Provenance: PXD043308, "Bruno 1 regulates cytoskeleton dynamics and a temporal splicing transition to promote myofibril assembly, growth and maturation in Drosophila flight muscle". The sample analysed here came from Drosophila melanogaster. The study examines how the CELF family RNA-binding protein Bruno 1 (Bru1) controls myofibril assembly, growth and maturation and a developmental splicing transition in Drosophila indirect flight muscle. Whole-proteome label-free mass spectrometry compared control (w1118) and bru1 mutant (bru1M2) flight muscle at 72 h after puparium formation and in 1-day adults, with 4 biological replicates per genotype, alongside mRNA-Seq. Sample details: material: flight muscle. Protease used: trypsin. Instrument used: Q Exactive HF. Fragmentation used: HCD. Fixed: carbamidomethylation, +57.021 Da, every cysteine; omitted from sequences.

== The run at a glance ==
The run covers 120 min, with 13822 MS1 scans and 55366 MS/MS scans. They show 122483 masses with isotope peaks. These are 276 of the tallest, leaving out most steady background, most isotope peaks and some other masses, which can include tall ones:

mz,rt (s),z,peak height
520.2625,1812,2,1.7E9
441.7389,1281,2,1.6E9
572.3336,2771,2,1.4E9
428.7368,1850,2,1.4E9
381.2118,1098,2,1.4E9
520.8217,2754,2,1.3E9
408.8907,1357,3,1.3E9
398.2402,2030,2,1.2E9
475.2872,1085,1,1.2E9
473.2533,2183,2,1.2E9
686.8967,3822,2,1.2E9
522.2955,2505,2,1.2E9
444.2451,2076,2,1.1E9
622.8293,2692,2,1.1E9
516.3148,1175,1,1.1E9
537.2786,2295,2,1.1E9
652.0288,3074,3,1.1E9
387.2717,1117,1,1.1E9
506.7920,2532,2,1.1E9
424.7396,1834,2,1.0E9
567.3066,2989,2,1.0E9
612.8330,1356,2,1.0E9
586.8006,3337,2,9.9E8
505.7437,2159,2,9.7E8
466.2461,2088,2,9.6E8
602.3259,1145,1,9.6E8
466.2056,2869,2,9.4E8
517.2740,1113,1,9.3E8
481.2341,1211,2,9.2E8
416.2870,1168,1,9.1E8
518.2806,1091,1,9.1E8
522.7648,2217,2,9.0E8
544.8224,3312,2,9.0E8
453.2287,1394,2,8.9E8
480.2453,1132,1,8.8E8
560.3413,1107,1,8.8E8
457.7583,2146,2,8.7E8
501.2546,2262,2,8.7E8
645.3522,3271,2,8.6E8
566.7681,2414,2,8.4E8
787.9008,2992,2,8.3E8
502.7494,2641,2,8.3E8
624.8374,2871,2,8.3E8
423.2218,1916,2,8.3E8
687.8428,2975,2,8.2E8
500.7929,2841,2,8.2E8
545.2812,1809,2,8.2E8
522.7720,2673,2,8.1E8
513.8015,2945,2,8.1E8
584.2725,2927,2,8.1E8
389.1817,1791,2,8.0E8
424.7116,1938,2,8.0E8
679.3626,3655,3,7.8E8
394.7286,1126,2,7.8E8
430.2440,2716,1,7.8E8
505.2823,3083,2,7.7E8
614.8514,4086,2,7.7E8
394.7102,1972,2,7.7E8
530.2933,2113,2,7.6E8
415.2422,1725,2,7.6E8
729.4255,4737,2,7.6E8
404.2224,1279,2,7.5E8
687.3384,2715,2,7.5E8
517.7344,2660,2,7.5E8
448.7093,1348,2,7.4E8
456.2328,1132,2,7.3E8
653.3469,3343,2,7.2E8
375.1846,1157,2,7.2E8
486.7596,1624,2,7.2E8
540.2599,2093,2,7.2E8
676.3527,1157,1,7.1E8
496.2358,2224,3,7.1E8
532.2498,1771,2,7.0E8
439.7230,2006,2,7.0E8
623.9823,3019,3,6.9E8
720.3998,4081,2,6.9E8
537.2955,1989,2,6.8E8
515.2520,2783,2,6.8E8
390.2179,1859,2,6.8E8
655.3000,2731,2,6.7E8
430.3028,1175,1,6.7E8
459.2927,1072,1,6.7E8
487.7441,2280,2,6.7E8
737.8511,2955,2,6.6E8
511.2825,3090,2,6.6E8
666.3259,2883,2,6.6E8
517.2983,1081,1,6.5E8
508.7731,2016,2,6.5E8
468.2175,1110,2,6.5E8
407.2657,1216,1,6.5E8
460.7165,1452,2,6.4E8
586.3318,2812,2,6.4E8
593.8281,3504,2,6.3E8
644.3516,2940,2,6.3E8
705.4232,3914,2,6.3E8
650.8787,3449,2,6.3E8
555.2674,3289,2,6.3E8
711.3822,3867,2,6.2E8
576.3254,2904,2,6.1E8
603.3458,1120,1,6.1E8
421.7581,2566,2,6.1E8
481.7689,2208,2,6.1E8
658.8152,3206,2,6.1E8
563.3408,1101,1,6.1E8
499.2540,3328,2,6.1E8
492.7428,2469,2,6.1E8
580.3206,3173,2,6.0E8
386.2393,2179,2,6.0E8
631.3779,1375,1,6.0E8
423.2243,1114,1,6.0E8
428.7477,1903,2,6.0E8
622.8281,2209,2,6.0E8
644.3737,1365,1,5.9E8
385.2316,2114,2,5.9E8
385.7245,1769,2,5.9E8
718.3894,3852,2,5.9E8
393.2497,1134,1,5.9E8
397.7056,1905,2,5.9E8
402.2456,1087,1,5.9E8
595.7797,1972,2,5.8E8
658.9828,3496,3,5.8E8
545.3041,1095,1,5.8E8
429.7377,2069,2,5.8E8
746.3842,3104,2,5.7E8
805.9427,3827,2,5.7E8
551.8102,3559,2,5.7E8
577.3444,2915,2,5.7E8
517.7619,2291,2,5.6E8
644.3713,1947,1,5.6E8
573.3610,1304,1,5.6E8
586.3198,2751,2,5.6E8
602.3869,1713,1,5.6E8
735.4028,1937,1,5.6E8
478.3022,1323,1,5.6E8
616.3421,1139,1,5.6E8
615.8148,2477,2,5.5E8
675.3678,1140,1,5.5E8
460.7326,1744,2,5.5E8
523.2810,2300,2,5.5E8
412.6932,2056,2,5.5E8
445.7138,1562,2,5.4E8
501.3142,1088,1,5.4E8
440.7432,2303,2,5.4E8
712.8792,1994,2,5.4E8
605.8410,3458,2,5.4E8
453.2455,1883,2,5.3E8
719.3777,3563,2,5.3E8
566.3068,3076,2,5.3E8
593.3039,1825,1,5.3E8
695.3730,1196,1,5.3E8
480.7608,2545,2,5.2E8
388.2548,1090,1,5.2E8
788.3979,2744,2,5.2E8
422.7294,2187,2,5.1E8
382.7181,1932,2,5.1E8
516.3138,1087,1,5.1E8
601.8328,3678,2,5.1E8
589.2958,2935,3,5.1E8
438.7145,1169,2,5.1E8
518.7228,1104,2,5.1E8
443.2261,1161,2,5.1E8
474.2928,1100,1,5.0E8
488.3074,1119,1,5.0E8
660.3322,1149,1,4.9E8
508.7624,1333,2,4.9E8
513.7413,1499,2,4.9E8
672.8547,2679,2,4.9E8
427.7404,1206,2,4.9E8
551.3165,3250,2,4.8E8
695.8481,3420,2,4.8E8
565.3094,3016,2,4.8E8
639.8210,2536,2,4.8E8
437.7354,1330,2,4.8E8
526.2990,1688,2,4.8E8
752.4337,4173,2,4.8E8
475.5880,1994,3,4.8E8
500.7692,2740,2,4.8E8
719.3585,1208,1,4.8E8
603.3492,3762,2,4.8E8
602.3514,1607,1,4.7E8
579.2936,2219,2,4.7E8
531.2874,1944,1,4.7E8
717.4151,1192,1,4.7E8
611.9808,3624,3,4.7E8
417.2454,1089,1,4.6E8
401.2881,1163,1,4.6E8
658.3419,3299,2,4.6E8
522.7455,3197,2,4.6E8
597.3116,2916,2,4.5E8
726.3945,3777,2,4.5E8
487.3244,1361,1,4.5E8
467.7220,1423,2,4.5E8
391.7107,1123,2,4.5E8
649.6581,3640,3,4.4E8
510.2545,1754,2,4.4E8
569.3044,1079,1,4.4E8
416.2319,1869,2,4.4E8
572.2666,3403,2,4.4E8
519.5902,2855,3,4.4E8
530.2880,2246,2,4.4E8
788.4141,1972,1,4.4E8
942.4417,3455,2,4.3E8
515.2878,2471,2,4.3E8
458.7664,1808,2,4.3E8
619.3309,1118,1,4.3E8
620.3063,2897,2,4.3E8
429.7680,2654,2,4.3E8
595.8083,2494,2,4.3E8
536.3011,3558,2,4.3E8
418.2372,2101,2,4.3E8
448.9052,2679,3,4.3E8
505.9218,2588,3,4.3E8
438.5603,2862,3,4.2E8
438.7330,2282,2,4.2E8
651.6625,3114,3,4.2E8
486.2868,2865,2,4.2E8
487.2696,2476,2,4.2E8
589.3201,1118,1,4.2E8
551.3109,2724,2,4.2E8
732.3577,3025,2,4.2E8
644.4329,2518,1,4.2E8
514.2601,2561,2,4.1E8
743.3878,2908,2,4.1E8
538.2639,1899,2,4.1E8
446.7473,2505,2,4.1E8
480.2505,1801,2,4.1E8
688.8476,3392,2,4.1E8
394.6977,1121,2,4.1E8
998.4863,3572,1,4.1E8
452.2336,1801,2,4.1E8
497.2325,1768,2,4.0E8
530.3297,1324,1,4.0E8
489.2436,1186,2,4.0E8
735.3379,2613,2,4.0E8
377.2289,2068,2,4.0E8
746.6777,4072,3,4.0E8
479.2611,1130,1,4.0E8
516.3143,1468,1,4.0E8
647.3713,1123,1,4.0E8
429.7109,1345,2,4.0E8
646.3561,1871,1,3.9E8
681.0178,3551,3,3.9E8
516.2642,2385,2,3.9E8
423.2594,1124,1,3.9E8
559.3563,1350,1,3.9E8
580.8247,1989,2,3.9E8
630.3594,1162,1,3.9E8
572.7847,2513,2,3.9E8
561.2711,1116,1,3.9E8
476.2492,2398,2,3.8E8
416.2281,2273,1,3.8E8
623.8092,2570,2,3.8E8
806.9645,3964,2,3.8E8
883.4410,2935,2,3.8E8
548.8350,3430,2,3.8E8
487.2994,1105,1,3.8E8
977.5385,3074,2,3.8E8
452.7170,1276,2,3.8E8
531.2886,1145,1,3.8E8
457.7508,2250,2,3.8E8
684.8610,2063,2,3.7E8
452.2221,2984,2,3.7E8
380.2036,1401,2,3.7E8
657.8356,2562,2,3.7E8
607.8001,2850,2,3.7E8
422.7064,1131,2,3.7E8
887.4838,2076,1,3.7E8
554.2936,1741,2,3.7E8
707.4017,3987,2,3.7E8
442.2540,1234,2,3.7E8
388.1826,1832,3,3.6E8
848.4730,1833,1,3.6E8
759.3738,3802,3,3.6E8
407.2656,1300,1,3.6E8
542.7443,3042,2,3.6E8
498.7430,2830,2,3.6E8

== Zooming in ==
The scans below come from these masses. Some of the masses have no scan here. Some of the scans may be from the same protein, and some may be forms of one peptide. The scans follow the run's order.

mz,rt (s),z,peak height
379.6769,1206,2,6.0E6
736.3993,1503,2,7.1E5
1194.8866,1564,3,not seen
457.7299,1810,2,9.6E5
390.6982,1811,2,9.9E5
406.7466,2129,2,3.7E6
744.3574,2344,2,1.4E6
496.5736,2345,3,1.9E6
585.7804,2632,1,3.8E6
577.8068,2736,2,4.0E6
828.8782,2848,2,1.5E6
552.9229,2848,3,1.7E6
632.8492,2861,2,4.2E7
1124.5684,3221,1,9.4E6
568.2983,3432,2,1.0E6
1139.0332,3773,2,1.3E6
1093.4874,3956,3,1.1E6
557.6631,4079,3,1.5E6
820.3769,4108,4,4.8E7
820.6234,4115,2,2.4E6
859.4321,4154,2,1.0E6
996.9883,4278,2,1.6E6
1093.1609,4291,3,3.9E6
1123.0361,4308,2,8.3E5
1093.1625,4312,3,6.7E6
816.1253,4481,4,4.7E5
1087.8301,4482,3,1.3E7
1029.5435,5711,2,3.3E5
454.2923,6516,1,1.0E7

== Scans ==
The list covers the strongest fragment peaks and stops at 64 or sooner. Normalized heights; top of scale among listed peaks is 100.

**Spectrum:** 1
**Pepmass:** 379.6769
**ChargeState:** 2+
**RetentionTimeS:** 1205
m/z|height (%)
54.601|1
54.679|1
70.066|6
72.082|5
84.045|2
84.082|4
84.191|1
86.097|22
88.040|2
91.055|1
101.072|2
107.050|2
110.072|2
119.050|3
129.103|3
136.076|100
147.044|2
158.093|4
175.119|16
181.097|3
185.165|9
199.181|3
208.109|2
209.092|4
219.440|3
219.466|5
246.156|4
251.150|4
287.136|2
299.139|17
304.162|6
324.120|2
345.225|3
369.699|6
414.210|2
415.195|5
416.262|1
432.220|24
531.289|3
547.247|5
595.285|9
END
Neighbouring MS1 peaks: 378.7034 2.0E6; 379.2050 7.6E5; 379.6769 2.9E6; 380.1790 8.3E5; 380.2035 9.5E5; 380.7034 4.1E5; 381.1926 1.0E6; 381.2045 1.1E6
Best hit: no peptide assigned

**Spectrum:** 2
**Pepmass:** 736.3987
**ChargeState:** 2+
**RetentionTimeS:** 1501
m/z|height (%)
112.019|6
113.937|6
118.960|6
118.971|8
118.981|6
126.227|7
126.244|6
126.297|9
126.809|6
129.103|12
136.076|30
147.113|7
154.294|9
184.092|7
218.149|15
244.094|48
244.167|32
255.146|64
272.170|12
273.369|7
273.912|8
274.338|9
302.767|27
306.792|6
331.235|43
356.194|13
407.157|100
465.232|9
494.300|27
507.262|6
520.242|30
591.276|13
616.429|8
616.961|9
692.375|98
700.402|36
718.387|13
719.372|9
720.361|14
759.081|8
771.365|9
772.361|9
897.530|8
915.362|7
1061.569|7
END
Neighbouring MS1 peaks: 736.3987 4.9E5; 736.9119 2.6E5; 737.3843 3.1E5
Best hit: no reliable match

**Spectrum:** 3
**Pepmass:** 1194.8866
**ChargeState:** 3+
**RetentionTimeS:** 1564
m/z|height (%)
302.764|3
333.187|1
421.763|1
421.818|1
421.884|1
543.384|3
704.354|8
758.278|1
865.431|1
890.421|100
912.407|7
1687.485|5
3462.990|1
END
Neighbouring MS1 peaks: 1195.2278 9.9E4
Best hit: FRCPESLFQPSFLGMESCGIHETVYNSIM(ox)K selected as M+2
Conf.: very low
Close rivals: FRCPESLFQPSFLGM(ox)ESCGIHETVYNSIMK selected as M+2 [very low]
The peaks do not settle the modification site.
Peak labels (first sequence): y12++ at 704.354, b7 at 890.421

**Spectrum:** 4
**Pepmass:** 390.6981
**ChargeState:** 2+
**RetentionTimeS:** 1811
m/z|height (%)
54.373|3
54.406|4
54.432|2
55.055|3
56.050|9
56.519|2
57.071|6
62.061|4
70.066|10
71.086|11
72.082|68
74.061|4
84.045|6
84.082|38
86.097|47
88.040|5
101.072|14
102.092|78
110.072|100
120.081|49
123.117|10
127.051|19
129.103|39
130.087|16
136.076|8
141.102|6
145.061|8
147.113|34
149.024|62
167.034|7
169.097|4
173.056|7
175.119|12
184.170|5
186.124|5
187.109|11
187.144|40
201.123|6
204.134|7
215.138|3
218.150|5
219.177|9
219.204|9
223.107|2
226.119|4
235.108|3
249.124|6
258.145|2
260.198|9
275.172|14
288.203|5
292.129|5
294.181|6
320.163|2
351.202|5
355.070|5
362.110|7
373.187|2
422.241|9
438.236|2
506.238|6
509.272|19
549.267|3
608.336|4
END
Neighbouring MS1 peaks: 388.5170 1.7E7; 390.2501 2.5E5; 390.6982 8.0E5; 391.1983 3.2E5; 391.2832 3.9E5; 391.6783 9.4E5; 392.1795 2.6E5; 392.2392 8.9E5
Best hit: GDVSFGAK
Conf.: very high
Peak labels: imm(V) at 72.082, imm(K-NH3) at 84.082, imm(D) at 88.040, imm(F) at 120.081, y1-H2O at 129.103, y1-NH3 at 130.087, a2 at 145.061, y1 at 147.113, b2 at 173.056, y2-NH3 at 201.123, y2 at 218.150, y3-NH3 at 258.145, y3 at 275.172, internal SFG at 292.129, y4 at 422.241, y5 at 509.272, y6 at 608.336

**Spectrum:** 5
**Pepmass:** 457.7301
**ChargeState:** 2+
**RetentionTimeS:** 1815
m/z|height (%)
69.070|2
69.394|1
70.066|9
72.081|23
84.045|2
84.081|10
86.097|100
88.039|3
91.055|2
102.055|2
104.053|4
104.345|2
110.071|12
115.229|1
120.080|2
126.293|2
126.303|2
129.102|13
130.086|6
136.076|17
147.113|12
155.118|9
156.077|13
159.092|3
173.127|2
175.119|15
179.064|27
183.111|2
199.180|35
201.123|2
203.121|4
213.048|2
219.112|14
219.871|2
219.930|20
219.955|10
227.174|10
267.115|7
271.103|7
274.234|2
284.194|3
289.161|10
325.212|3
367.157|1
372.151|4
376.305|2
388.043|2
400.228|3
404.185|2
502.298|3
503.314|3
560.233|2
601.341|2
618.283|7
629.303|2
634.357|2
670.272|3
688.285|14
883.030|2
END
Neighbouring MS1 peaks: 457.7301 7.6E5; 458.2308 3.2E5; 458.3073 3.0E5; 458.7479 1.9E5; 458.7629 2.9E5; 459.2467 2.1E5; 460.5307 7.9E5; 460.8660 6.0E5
Best hit: ILGATSTDH
Conf.: high
Peak labels: imm(L/I) at 86.097, imm(D) at 88.039, imm(H) at 110.071, y1 at 156.077, a2 at 199.180, b2 at 227.174, y2 at 271.103, b3 at 284.194, y3 at 372.151, y5 at 560.233, y7-H2O at 670.272, y7 at 688.285

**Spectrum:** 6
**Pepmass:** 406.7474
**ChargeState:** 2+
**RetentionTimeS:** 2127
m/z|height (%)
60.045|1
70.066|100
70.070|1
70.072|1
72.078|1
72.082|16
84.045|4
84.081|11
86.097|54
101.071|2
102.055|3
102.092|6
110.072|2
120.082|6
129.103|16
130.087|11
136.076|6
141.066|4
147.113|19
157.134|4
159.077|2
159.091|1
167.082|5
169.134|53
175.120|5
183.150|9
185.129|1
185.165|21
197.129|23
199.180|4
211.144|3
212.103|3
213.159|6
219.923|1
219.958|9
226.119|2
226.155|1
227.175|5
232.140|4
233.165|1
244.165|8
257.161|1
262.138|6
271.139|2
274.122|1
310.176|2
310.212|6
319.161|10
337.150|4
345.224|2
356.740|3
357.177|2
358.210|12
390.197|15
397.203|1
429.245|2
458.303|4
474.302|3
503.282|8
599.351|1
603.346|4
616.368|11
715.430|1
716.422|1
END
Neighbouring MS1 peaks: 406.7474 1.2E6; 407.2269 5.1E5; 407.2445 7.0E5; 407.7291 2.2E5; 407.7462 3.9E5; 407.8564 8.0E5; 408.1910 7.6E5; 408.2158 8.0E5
Best hit: PVLLAGDK
Conf.: very high
Peak labels: imm(P) at 70.066, imm(V) at 72.082, imm(K-NH3) at 84.081, imm(L/I) at 86.097, y1-H2O at 129.103, y1-NH3 at 130.087, y1 at 147.113, internal LA-CO at 157.134, a2 at 169.134, internal LA at 185.129, internal VL-CO at 185.165, b2 at 197.129, internal LL-CO at 199.180, internal VL at 213.159, internal LL at 227.175, y2 at 262.138, b3 at 310.212, y3 at 319.161, internal LAGD at 357.177, y4 at 390.197, y5 at 503.282, y6 at 616.368, y7 at 715.430

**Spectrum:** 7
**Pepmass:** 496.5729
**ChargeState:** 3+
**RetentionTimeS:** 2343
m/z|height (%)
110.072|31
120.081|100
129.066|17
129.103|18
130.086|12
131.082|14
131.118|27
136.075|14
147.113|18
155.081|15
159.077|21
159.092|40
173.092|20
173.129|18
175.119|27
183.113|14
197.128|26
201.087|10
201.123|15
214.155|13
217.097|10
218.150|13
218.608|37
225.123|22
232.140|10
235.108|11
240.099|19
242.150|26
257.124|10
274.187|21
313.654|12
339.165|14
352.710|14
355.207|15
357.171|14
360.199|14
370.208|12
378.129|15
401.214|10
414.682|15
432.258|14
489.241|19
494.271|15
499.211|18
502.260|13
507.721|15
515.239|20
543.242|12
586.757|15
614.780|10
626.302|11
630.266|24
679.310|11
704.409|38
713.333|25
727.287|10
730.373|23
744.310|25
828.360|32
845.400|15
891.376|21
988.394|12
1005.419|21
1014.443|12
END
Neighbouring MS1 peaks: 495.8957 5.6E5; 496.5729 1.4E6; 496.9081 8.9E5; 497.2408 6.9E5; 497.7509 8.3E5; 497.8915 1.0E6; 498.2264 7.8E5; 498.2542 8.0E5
Best hit: IQQLNFNDCHAK
Conf.: very high
Peak labels: imm(H) at 110.072, imm(F) at 120.081, y1-H2O at 129.103, y1-NH3 at 130.086, y1 at 147.113, y2-NH3 at 201.123, a2 at 214.155, y2 at 218.150, b2-NH3 at 225.123, b2 at 242.150, y3 at 355.207, b3 at 370.208, y4 at 515.239, y10-H2O++ at 614.780, y5 at 630.266, y6-NH3 at 727.287, y6 at 744.310, y7 at 891.376, y8-NH3 at 988.394, y8 at 1005.419
Apparently also in the isolation window: EALSAWDSHEQGR/3 at m/z 495.90, with y1 at 175.119, b2 at 201.087, y2 at 232.140, y3 at 360.199, y4 at 489.241, y5 at 626.302, y6 at 713.333, y7 at 828.360, y8 at 1014.443

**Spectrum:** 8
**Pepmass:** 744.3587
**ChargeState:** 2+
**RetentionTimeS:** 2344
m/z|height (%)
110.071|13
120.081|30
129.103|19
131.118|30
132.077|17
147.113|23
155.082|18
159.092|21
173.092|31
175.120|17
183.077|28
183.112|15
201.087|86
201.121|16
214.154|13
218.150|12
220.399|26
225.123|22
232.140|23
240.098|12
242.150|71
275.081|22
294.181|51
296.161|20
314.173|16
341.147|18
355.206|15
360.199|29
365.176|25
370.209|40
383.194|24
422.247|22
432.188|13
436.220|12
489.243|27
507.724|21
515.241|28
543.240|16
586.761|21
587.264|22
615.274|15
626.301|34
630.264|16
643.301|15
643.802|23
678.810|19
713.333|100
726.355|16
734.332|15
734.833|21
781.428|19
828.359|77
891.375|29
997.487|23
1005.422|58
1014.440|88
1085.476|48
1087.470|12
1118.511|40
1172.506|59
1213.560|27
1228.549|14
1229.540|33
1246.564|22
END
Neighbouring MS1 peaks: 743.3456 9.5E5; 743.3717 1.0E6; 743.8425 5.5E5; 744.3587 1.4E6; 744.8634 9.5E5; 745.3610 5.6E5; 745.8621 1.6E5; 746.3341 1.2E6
The same neutral mass as scan 7, at another charge and at about the same time. The peaks in common include scan 7's b3, y1, y2, y3, y4, y5, y7 and y8.
Best hit: IQQLNFNDCHAK
Conf.: very high
Peak labels: imm(H) at 110.071, imm(F) at 120.081, y1-H2O at 129.103, y1 at 147.113, y2-NH3 at 201.121, a2 at 214.154, y2 at 218.150, b2-NH3 at 225.123, b2 at 242.150, y3 at 355.206, b3 at 370.209, y4 at 515.241, y10-NH3++ at 615.274, y5 at 630.264, y11-H2O++ at 678.810, y7 at 891.375, y8 at 1005.422, y9 at 1118.511, y10-H2O at 1228.549, y10-NH3 at 1229.540, y10 at 1246.564
Apparently also in the isolation window: EALSAWDSHEQGR/2 at m/z 743.34, with y1 at 175.120, b2 at 201.087, y2 at 232.140, b3 at 314.173, y3 at 360.199, y4 at 489.243, y5 at 626.301, y6 at 713.333, y7 at 828.359, y8 at 1014.440, y9 at 1085.476, y10 at 1172.506

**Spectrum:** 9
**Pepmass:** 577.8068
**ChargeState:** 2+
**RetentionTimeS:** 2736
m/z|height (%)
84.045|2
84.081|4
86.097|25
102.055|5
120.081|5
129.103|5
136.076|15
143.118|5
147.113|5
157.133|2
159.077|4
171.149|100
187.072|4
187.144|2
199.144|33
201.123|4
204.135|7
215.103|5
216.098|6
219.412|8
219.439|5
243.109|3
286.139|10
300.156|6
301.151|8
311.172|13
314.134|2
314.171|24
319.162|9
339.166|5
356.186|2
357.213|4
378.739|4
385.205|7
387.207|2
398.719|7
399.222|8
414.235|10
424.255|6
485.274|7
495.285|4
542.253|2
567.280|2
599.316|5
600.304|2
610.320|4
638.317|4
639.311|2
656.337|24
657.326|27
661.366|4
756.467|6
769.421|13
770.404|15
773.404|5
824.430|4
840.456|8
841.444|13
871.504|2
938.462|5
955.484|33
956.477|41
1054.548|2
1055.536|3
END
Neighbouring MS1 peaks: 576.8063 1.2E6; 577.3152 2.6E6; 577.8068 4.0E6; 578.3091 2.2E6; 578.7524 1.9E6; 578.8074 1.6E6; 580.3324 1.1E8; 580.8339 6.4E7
Best hit: none found

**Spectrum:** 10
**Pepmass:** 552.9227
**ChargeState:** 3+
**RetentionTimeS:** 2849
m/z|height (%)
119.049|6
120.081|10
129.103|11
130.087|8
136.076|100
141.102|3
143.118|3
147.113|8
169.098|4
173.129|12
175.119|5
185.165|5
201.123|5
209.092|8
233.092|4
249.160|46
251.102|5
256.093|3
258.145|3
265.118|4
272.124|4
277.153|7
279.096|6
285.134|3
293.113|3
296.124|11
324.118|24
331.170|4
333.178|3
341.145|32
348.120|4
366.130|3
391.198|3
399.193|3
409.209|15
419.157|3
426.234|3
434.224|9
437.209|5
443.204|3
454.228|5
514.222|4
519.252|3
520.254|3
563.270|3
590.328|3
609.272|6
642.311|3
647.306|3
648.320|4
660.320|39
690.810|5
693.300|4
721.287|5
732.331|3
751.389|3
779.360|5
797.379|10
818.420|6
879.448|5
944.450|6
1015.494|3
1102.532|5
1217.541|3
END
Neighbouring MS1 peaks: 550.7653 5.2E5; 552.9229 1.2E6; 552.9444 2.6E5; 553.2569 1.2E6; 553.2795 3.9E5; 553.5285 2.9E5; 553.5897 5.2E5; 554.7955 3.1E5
Best hit: YLYDSAFHPETGEK
Conf.: very high
Peak labels: imm(F) at 120.081, y1-H2O at 129.103, y1-NH3 at 130.087, imm(Y) at 136.076, y1 at 147.113, a2 at 249.160, internal YD-CO at 251.102, y2-H2O at 258.145, b2 at 277.153, internal YD at 279.096, internal FH at 285.134, y3 at 333.178, internal YDS-H2O at 348.120, internal YDS at 366.130, y7++ at 399.193, y4 at 434.224, internal SAFH at 443.204, y5 at 563.270, y11++ at 609.272, y6-H2O at 642.311, y6 at 660.320, y12++ at 690.810, y7-H2O at 779.360, y7 at 797.379, y8 at 944.450, y9 at 1015.494, y10 at 1102.532, y11 at 1217.541

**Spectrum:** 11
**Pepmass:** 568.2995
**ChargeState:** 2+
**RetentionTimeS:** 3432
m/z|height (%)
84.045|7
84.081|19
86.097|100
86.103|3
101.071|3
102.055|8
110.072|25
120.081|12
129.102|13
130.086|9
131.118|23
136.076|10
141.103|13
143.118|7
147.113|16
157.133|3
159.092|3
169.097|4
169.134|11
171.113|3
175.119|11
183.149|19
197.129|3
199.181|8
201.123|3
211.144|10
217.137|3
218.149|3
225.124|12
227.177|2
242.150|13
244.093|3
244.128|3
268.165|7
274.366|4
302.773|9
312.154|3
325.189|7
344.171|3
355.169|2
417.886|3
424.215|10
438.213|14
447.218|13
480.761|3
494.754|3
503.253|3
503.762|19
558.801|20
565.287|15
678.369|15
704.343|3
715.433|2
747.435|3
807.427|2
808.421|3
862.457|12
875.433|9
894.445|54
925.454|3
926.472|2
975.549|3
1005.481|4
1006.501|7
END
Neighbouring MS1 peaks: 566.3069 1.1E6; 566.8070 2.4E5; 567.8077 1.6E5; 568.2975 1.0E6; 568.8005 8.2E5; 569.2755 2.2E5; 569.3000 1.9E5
Best hit: LQSELGFWR
Conf.: very high
Peak labels: imm(E-H2O) at 84.045, imm(L/I) at 86.097, imm(Q) at 101.071, imm(E) at 102.055, imm(F) at 120.081, imm(W) at 159.092, y1 at 175.119, b2-NH3 at 225.124, b2 at 242.150, b3-NH3 at 312.154, y2-NH3 at 344.171, y4 at 565.287, y5 at 678.369, y6 at 807.427, y7 at 894.445, y8-NH3 at 1005.481

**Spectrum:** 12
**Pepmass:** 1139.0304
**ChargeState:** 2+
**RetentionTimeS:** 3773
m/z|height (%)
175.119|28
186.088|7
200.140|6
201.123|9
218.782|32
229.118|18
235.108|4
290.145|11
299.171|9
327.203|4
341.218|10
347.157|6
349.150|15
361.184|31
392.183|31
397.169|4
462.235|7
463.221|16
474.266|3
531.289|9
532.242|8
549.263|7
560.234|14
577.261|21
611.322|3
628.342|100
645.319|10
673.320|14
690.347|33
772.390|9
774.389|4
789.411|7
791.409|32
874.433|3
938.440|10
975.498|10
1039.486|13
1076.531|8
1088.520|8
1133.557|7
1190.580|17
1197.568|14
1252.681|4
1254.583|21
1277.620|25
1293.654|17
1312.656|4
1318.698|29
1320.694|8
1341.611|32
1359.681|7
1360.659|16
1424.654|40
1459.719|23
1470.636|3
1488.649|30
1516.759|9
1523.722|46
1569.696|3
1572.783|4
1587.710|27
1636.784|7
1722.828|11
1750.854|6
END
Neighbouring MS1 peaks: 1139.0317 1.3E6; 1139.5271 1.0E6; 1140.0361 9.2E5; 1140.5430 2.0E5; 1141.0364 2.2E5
Best hit: DLYANIVM(ox)SGGTTM(ox)YPGIADR
Conf.: very high
Peak labels: y1 at 175.119, internal AN at 186.088, a2 at 201.123, b2 at 229.118, internal YA at 235.108, y2 at 290.145, internal ANI at 299.171, internal NIV at 327.203, internal YAN at 349.150, y3 at 361.184, b3 at 392.183, internal LYAN at 462.235, b4 at 463.221, y4 at 474.266, y5 at 531.289, a5 at 549.263, b5-NH3 at 560.234, b5 at 577.261, y6-NH3 at 611.322, y6 at 628.342, b6-NH3 at 673.320, b6 at 690.347, b7-NH3 at 772.390, b7 at 789.411, y7 at 791.409, y8 at 938.440, y9 at 1039.486, y10-CH4SO at 1076.531, y11-CH4SO at 1133.557, y12-CH4SO at 1190.580, y11 at 1197.568, y12 at 1254.583, y13-CH4SO at 1277.620, y13 at 1341.611, y14-CH4SO at 1424.654, y14-H2O at 1470.636, y14 at 1488.649, y15-CH4SO at 1523.722, y15-H2O at 1569.696, y15 at 1587.710, y17-CH4SO at 1750.854

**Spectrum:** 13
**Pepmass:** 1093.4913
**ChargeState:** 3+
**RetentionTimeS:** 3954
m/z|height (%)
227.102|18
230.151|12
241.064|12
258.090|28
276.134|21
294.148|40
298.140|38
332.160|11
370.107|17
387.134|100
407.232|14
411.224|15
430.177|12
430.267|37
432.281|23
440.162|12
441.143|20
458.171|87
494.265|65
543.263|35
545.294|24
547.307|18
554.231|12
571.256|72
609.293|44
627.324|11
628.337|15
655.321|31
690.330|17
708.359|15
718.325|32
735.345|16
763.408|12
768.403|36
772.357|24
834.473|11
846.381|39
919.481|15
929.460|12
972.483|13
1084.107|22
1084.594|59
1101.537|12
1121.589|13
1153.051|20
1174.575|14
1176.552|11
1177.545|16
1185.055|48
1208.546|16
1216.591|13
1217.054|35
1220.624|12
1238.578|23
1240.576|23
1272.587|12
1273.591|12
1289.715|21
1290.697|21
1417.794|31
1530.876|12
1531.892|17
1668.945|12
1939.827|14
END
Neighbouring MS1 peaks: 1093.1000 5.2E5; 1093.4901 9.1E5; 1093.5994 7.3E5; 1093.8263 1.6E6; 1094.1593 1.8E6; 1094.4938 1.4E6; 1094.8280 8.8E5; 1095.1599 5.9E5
Best hit: CPESLFQPSFLGMESCGIHETVYN(deam)SIM(ox)K
Conf.: high
Peak labels: y2-CH4SO at 230.151, b2 at 258.090, y2 at 294.148, internal PSF at 332.160, b3 at 387.134, y3 at 407.232, y4-CH4SO at 430.267, y4 at 494.265, y5-CH4SO at 545.294, y5 at 609.293, y6-CH4SO at 708.359, y6 at 772.357, y8 at 972.483, y10-CH4SO at 1174.575, y10 at 1238.578

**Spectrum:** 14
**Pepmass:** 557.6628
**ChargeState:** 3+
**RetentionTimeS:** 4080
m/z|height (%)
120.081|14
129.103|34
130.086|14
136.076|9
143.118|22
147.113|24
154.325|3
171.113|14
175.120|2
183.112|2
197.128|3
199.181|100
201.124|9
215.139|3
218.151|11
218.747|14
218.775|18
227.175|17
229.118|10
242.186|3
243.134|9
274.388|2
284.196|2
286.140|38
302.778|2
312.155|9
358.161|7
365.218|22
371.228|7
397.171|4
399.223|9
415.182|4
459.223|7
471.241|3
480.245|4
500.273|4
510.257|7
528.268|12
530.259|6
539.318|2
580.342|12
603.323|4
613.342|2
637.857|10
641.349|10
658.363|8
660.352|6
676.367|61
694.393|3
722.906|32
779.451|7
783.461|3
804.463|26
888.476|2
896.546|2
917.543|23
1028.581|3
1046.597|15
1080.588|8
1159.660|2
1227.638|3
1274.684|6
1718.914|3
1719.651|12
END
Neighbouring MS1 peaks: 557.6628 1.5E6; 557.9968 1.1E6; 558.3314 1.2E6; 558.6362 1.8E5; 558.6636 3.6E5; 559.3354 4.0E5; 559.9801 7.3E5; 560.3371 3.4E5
Best hit: LIGLDLELKPVDFAK
Conf.: very high
Peak labels: imm(F) at 120.081, y1-H2O at 129.103, y1-NH3 at 130.086, internal IG-CO at 143.118, y1 at 147.113, internal IG at 171.113, y3++ at 183.112, internal PV at 197.128, a2 at 199.181, y2-NH3 at 201.124, internal LE-CO at 215.139, y2 at 218.151, b2 at 227.175, internal LD at 229.118, internal LK at 242.186, internal LE at 243.134, b3 at 284.196, internal GLD at 286.140, internal PVD at 312.155, internal DLE at 358.161, y3 at 365.218, internal ELK at 371.228, internal IGLD at 399.223, internal PVDF at 459.223, internal LDLE at 471.241, y4 at 480.245, internal PVDFA at 530.259, y10++ at 580.342, y11++ at 637.857, y6-H2O at 658.363, y6 at 676.367, y12++ at 694.393, y13++ at 722.906, y14++ at 779.451, y7 at 804.463, y8 at 917.543, y9-H2O at 1028.581, y9 at 1046.597, y10 at 1159.660, y11 at 1274.684

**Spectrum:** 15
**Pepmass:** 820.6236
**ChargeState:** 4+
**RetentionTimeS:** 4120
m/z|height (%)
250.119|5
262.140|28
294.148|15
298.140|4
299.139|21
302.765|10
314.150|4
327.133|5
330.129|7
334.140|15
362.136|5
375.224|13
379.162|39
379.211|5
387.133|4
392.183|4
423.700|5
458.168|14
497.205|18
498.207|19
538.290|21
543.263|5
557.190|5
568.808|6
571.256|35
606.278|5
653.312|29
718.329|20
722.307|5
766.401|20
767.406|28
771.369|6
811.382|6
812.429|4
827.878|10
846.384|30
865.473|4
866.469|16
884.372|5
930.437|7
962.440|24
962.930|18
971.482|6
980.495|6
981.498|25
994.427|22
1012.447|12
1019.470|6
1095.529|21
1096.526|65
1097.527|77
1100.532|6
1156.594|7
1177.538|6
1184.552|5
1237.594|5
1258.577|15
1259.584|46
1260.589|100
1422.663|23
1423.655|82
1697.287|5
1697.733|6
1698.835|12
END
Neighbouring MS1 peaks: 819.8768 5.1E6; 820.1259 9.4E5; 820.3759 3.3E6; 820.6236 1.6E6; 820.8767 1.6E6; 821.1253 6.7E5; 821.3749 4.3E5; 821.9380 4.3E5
Best hit: CPESLFQPSFLGMESCGIHETVYNSIM(ox)K selected as M+2
Conf.: high
Peak labels: y2 at 294.148, b3 at 387.133, y6 at 771.369, y14++ at 827.878, y8 at 971.482, y9 at 1100.532, y10 at 1237.594

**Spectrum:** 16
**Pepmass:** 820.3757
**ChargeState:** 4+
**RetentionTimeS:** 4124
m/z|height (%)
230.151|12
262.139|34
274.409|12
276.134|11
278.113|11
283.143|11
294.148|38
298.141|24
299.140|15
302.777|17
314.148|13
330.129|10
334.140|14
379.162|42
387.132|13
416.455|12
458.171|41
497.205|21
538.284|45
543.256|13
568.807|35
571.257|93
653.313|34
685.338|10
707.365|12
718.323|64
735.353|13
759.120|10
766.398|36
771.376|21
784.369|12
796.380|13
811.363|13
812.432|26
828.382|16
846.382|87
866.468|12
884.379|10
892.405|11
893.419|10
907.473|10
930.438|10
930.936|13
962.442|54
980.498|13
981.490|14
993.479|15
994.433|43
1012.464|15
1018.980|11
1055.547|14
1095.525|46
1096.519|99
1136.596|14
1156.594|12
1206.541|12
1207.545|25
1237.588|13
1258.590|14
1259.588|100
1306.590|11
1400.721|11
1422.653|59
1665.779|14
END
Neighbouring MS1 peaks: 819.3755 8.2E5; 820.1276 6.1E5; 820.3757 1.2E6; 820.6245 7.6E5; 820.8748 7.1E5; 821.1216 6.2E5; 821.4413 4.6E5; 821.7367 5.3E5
Best hit: CPESLFQPSFLGMESCGIHETVYNSIM(ox)K selected as M+1
Conf.: moderate
Peak labels: y2-CH4SO at 230.151, y2 at 294.148, b3 at 387.132, y6 at 771.376, y13++ at 784.369, y15++ at 892.405, y10 at 1237.588

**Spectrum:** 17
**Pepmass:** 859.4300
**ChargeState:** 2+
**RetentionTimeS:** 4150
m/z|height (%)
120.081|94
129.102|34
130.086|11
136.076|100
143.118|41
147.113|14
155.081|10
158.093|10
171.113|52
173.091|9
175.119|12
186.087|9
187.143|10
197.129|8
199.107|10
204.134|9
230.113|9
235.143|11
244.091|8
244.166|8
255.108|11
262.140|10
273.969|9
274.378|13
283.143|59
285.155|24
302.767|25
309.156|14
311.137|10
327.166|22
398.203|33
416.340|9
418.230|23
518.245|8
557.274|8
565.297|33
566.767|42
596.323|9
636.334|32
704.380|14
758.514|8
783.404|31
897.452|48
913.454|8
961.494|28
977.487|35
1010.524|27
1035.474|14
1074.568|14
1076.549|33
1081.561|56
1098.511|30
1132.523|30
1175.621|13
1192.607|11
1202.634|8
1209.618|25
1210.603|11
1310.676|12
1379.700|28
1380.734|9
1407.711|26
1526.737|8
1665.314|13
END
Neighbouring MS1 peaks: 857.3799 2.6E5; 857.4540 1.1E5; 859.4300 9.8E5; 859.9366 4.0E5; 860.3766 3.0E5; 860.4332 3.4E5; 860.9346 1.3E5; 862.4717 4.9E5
Best hit: no confident match

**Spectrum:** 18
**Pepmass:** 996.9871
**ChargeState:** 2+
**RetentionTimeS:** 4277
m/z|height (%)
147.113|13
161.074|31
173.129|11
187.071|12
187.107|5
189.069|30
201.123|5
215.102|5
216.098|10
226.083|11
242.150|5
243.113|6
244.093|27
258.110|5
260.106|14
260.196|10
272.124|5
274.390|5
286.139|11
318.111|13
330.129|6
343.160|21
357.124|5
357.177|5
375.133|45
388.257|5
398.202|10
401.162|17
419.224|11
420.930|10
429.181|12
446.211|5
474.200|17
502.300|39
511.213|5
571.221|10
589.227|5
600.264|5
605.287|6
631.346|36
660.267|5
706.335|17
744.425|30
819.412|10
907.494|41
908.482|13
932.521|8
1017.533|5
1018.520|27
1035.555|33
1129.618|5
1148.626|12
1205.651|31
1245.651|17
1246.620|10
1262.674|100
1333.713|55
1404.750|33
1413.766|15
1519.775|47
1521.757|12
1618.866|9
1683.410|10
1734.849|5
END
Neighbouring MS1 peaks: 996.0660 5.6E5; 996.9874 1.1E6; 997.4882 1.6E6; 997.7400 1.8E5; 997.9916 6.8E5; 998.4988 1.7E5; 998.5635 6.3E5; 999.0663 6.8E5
Best hit: GMADVDAAGGIQYLENQLK
Conf.: very high
Peak labels: y1 at 147.113, a2 at 161.074, internal AD at 187.071, internal DV-CO at 187.107, b2 at 189.069, internal DV at 215.102, internal EN-CO at 216.098, internal EN-H2O at 226.083, internal IQ at 242.150, internal EN at 244.093, internal DAA at 258.110, b3 at 260.106, y2 at 260.196, internal ADV at 286.139, internal MAD at 318.111, internal DVD at 330.129, b4-H2O at 357.124, internal LEN at 357.177, b4 at 375.133, y3 at 388.257, b5 at 474.200, y4 at 502.300, b6-H2O at 571.221, b6 at 589.227, y5 at 631.346, b7 at 660.267, y6 at 744.425, y7 at 907.494, y8-H2O at 1017.533, y8-NH3 at 1018.520, y8 at 1035.555, y9 at 1148.626, y10 at 1205.651, y11-NH3 at 1245.651, y11 at 1262.674, y12 at 1333.713, y13 at 1404.750, y14 at 1519.775, y15 at 1618.866

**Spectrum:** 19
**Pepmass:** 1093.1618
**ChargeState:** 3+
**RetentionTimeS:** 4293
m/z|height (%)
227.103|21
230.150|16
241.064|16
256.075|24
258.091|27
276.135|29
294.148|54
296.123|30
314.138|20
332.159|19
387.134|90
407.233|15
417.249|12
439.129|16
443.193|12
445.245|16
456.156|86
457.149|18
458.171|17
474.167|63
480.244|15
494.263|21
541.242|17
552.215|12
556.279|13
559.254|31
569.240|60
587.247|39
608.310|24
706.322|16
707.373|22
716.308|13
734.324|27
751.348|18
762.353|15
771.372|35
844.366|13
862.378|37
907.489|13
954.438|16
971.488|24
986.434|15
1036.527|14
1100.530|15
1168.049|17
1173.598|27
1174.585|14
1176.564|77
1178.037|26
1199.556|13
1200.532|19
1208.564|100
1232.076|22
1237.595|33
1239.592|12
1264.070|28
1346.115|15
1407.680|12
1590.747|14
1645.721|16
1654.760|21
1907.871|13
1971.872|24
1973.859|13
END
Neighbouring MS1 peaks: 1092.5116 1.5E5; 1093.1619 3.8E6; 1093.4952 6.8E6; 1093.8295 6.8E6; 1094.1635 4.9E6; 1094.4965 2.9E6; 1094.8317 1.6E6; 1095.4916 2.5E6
Compared with scan 13, the neutral mass is about 0.99 Da lighter. Recurring here: scan 13's b2, b3, y2, y3 and y4. Moved by the same mass: scan 13's y5 to 608.310, y6 to 771.372, y8 to 971.488, y10 to 1237.595.
Best hit: CPESLFQPSFLGMESCGIHETVYNSIM(ox)K
Conf.: very high
Peak labels: internal PE at 227.103, y2-CH4SO at 230.150, b2 at 258.091, internal FQ at 276.135, y2 at 294.148, internal PES-H2O at 296.123, internal PES at 314.138, internal PSF at 332.159, b3 at 387.134, y3 at 407.233, internal PSFL at 445.245, b4-H2O at 456.156, b4 at 474.167, y4 at 494.263, a5 at 559.254, b5-H2O at 569.240, b5 at 587.247, y5 at 608.310, a6 at 706.322, y6-CH4SO at 707.373, b6-H2O at 716.308, b6 at 734.324, y6 at 771.372, b7-H2O at 844.366, b7 at 862.378, y8-CH4SO at 907.489, y17-CH4SO++ at 954.438, y8 at 971.488, y17++ at 986.434, y9-CH4SO at 1036.527, y9 at 1100.530, y10-CH4SO at 1173.598, y21-H2O++ at 1199.556, y21++ at 1208.564, y10 at 1237.595, y22-NH3++ at 1264.070, y23++ at 1346.115, y12 at 1407.680, y14 at 1654.760, y17-CH4SO at 1907.871, y17 at 1971.872

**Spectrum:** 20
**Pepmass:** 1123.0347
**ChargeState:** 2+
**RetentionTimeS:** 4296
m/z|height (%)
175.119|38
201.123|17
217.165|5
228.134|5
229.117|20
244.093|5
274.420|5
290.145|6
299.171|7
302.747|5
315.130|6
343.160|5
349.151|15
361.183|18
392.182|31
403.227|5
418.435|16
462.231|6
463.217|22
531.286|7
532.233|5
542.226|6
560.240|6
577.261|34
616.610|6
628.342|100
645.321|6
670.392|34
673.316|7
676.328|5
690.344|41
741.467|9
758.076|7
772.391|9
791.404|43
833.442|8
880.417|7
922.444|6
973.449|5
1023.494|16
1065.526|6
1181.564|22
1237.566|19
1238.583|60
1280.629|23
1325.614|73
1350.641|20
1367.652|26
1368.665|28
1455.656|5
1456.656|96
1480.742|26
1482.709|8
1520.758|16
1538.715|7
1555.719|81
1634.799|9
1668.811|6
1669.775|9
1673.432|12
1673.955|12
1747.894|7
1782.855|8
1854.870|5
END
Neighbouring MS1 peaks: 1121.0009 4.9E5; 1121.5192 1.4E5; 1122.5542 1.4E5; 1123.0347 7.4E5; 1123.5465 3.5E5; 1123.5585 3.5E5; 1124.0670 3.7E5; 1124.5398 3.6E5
Against scan 12, this peptide measures about 31.99 Da lighter. Recurring here: that scan's b5, b6, y1, y2, y3, y5, y6 and y7. Moved by the same mass: scan 12's y14 to 1456.656, y15 to 1555.719.
Best hit: DLYANIVMSGGTTMYPGIADR
Conf.: very high
Peak labels: y1 at 175.119, a2 at 201.123, internal NI at 228.134, b2 at 229.117, y2 at 290.145, internal YAN at 349.151, y3 at 361.183, b3 at 392.182, internal LYAN at 462.231, b4 at 463.217, y5 at 531.286, b5-NH3 at 560.240, b5 at 577.261, y6 at 628.342, b6-NH3 at 673.316, b6 at 690.344, b7-NH3 at 772.391, y7 at 791.404, y8 at 922.444, y9 at 1023.494, y20++ at 1065.526, y11 at 1181.564, y12 at 1238.583, y13 at 1325.614, y14 at 1456.656, y15-NH3 at 1538.715, y15 at 1555.719, y16 at 1668.811, y17 at 1782.855
Apparently also in the isolation window: AINEALNGLLIDEEDYQGLR/2 at m/z 1123.58, with b3 at 299.171, y7 at 880.417, y10 at 1237.566, y13 at 1520.758, y14 at 1634.799, y15 at 1747.894

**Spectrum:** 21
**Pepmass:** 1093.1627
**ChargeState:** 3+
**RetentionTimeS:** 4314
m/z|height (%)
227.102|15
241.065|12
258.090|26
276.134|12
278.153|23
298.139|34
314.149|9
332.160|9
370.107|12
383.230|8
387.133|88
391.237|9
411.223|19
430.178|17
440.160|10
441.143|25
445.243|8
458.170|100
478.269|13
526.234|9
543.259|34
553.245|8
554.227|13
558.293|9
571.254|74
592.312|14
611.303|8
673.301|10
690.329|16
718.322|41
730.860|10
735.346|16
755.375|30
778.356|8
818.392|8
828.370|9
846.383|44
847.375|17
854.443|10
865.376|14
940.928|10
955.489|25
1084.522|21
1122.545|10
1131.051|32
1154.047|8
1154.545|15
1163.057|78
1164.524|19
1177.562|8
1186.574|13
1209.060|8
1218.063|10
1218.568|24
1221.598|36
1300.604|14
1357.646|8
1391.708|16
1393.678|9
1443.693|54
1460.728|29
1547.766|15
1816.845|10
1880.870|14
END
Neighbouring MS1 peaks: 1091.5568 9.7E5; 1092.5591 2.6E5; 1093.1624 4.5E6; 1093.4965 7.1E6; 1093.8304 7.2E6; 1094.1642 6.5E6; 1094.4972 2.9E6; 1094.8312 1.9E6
Best hit: CPESLFQPSFLGM(ox)ESCGIHETVYNSIMK
Conf.: high
Peak labels: b2 at 258.090, y2 at 278.153, internal PSF-H2O at 314.149, internal PSF at 332.160, b3 at 387.133, y3 at 391.237, internal PSFL at 445.243, y4 at 478.269, y5 at 592.312, y10++ at 611.303, y6 at 755.375, y7 at 854.443, y8 at 955.489, y10 at 1221.598, y12 at 1391.708

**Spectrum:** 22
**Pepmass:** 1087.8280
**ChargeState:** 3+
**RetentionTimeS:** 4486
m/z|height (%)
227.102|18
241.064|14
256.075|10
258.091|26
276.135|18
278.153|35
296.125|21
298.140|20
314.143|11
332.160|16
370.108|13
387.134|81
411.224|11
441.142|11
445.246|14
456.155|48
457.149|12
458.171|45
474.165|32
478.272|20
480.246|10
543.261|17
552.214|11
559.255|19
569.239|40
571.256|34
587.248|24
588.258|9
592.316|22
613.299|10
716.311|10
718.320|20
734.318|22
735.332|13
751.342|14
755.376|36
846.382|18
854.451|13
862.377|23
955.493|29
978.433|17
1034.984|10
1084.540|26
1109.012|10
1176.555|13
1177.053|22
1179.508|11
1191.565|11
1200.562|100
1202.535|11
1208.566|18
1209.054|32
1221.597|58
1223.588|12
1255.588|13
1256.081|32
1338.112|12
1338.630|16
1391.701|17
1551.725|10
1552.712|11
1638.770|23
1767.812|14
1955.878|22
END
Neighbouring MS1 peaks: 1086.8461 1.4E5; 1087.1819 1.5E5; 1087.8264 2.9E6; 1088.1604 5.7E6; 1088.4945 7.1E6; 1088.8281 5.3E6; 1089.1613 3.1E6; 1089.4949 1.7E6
Against scan 19, the neutral mass is about 16.00 Da lighter. Recurring here: that scan's b2, b3, b4, b5, b6 and b7. Moved by the same mass: that scan's y2 to 278.153, y4 to 478.272, y5 to 592.316, y6 to 755.376, y8 to 955.493.
Best hit: CPESLFQPSFLGMESCGIHETVYNSIMK
Conf.: very high
Peak labels: internal PE at 227.102, b2 at 258.091, internal FQ at 276.135, y2 at 278.153, internal PSF at 332.160, b3 at 387.134, internal PSFL at 445.246, b4-H2O at 456.155, b4 at 474.165, y4 at 478.272, a5 at 559.255, b5-H2O at 569.239, b5 at 587.248, y5 at 592.316, b6-H2O at 716.311, b6 at 734.318, y6 at 755.376, y7 at 854.451, b7 at 862.377, y8 at 955.493, y17++ at 978.433, y18++ at 1034.984, y9 at 1084.540, y21-H2O++ at 1191.565, y21++ at 1200.562, y10 at 1221.597, y22-H2O++ at 1255.588, y22-NH3++ at 1256.081, y23++ at 1338.112, y12 at 1391.701, y13 at 1551.725, y14 at 1638.770, y15 at 1767.812, y17 at 1955.878

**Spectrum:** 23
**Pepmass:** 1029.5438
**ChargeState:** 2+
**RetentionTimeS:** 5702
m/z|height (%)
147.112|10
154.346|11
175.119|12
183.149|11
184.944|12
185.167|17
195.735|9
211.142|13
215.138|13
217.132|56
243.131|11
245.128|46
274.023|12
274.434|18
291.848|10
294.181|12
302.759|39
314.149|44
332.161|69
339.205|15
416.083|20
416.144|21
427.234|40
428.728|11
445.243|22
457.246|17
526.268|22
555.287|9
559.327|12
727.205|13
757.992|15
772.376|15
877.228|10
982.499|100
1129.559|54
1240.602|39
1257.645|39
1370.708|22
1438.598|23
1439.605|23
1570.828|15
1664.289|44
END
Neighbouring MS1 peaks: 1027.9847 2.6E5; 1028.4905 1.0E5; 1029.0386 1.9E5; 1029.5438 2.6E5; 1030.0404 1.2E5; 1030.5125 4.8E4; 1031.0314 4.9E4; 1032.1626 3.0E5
Best hit: EIPFSLIQFPLWEYFK selected as M+1
Conf.: very high
Peak labels: y1 at 147.112, a2 at 215.138, b2 at 243.131, y2 at 294.181, internal PFS-H2O at 314.149, internal PFS at 332.161, internal IPFS at 445.243, y3 at 457.246, internal PLWE at 526.268, y5 at 772.376, y7 at 982.499, y8 at 1129.559, y9-NH3 at 1240.602, y9 at 1257.645, y10 at 1370.708, y12 at 1570.828

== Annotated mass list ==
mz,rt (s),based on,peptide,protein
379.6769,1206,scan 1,no label,-
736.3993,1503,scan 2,no label,-
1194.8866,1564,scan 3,FRCPESLFQPSFLGMESCGIHETVYNSIM(ox)K selected as M+2 (only a guess),"Act87E (or a close relative), if the peptide is right"
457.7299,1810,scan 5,ILGATSTDH,CG4743
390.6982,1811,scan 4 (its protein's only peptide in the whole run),GDVSFGAK,MIP05539p (Q8IN49) (rests on one peptide)
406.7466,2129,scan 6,PVLLAGDK,FI03684p (B5RIN9)
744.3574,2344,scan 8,IQQLNFNDCHAK,rin
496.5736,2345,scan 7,IQQLNFNDCHAK,rin
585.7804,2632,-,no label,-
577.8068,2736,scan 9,no label,-
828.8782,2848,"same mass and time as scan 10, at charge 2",YLYDSAFHPETGEK,Sfxn1-3
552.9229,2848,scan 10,YLYDSAFHPETGEK,Sfxn1-3
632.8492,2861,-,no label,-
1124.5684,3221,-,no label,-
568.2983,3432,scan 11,LQSELGFWR,CG4743
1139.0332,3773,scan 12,DLYANIVM(ox)SGGTTM(ox)YPGIADR,Act87E (or a close relative)
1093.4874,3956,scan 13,CPESLFQPSFLGMESCGIHETVYN(deam)SIM(ox)K,Act87E (or a close relative)
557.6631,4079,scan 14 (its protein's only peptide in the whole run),LIGLDLELKPVDFAK,GstE13 (rests on one peptide)
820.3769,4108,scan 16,CPESLFQPSFLGMESCGIHETVYNSIM(ox)K selected as M+1 (uncertain),"Act87E (or a close relative), if the peptide is right"
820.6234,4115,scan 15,CPESLFQPSFLGMESCGIHETVYNSIM(ox)K selected as M+2,Act87E (or a close relative)
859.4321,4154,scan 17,no label,-
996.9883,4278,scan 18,GMADVDAAGGIQYLENQLK,FI03684p (B5RIN9)
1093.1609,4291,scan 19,CPESLFQPSFLGMESCGIHETVYNSIM(ox)K,Act87E (or a close relative)
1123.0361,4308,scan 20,DLYANIVMSGGTTMYPGIADR,Act87E (or a close relative)
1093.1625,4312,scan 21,CPESLFQPSFLGM(ox)ESCGIHETVYNSIMK,Act87E (or a close relative)
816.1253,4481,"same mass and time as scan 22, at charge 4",CPESLFQPSFLGMESCGIHETVYNSIMK,Act87E (or a close relative)
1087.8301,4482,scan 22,CPESLFQPSFLGMESCGIHETVYNSIMK,Act87E (or a close relative)
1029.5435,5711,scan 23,EIPFSLIQFPLWEYFK selected as M+1,CG4743
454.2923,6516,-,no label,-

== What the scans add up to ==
- Scans 5, 11 and 23: 3 peptides of S-adenosylmethionine mitochondrial carrier protein homolog (CG4743, Q9VBN7). These scans cover residues 41-49, 161-176 and 275-283 of its 283 residues.
- Scans 6 and 18: 2 peptides of FI03684p (CG10512-RA, B5RIN9). These scans cover residues 457-464 and 468-486 of its 503 residues.
- Scans 12, 13, 15, 19, 20, 21 and 22: 2 peptides of Actin-87E (Act87E, P10981). These scans cover residues 258-285 and 293-313 of its 376 residues. Each could also come from a close relative. Scans 3 and 16 may belong here too.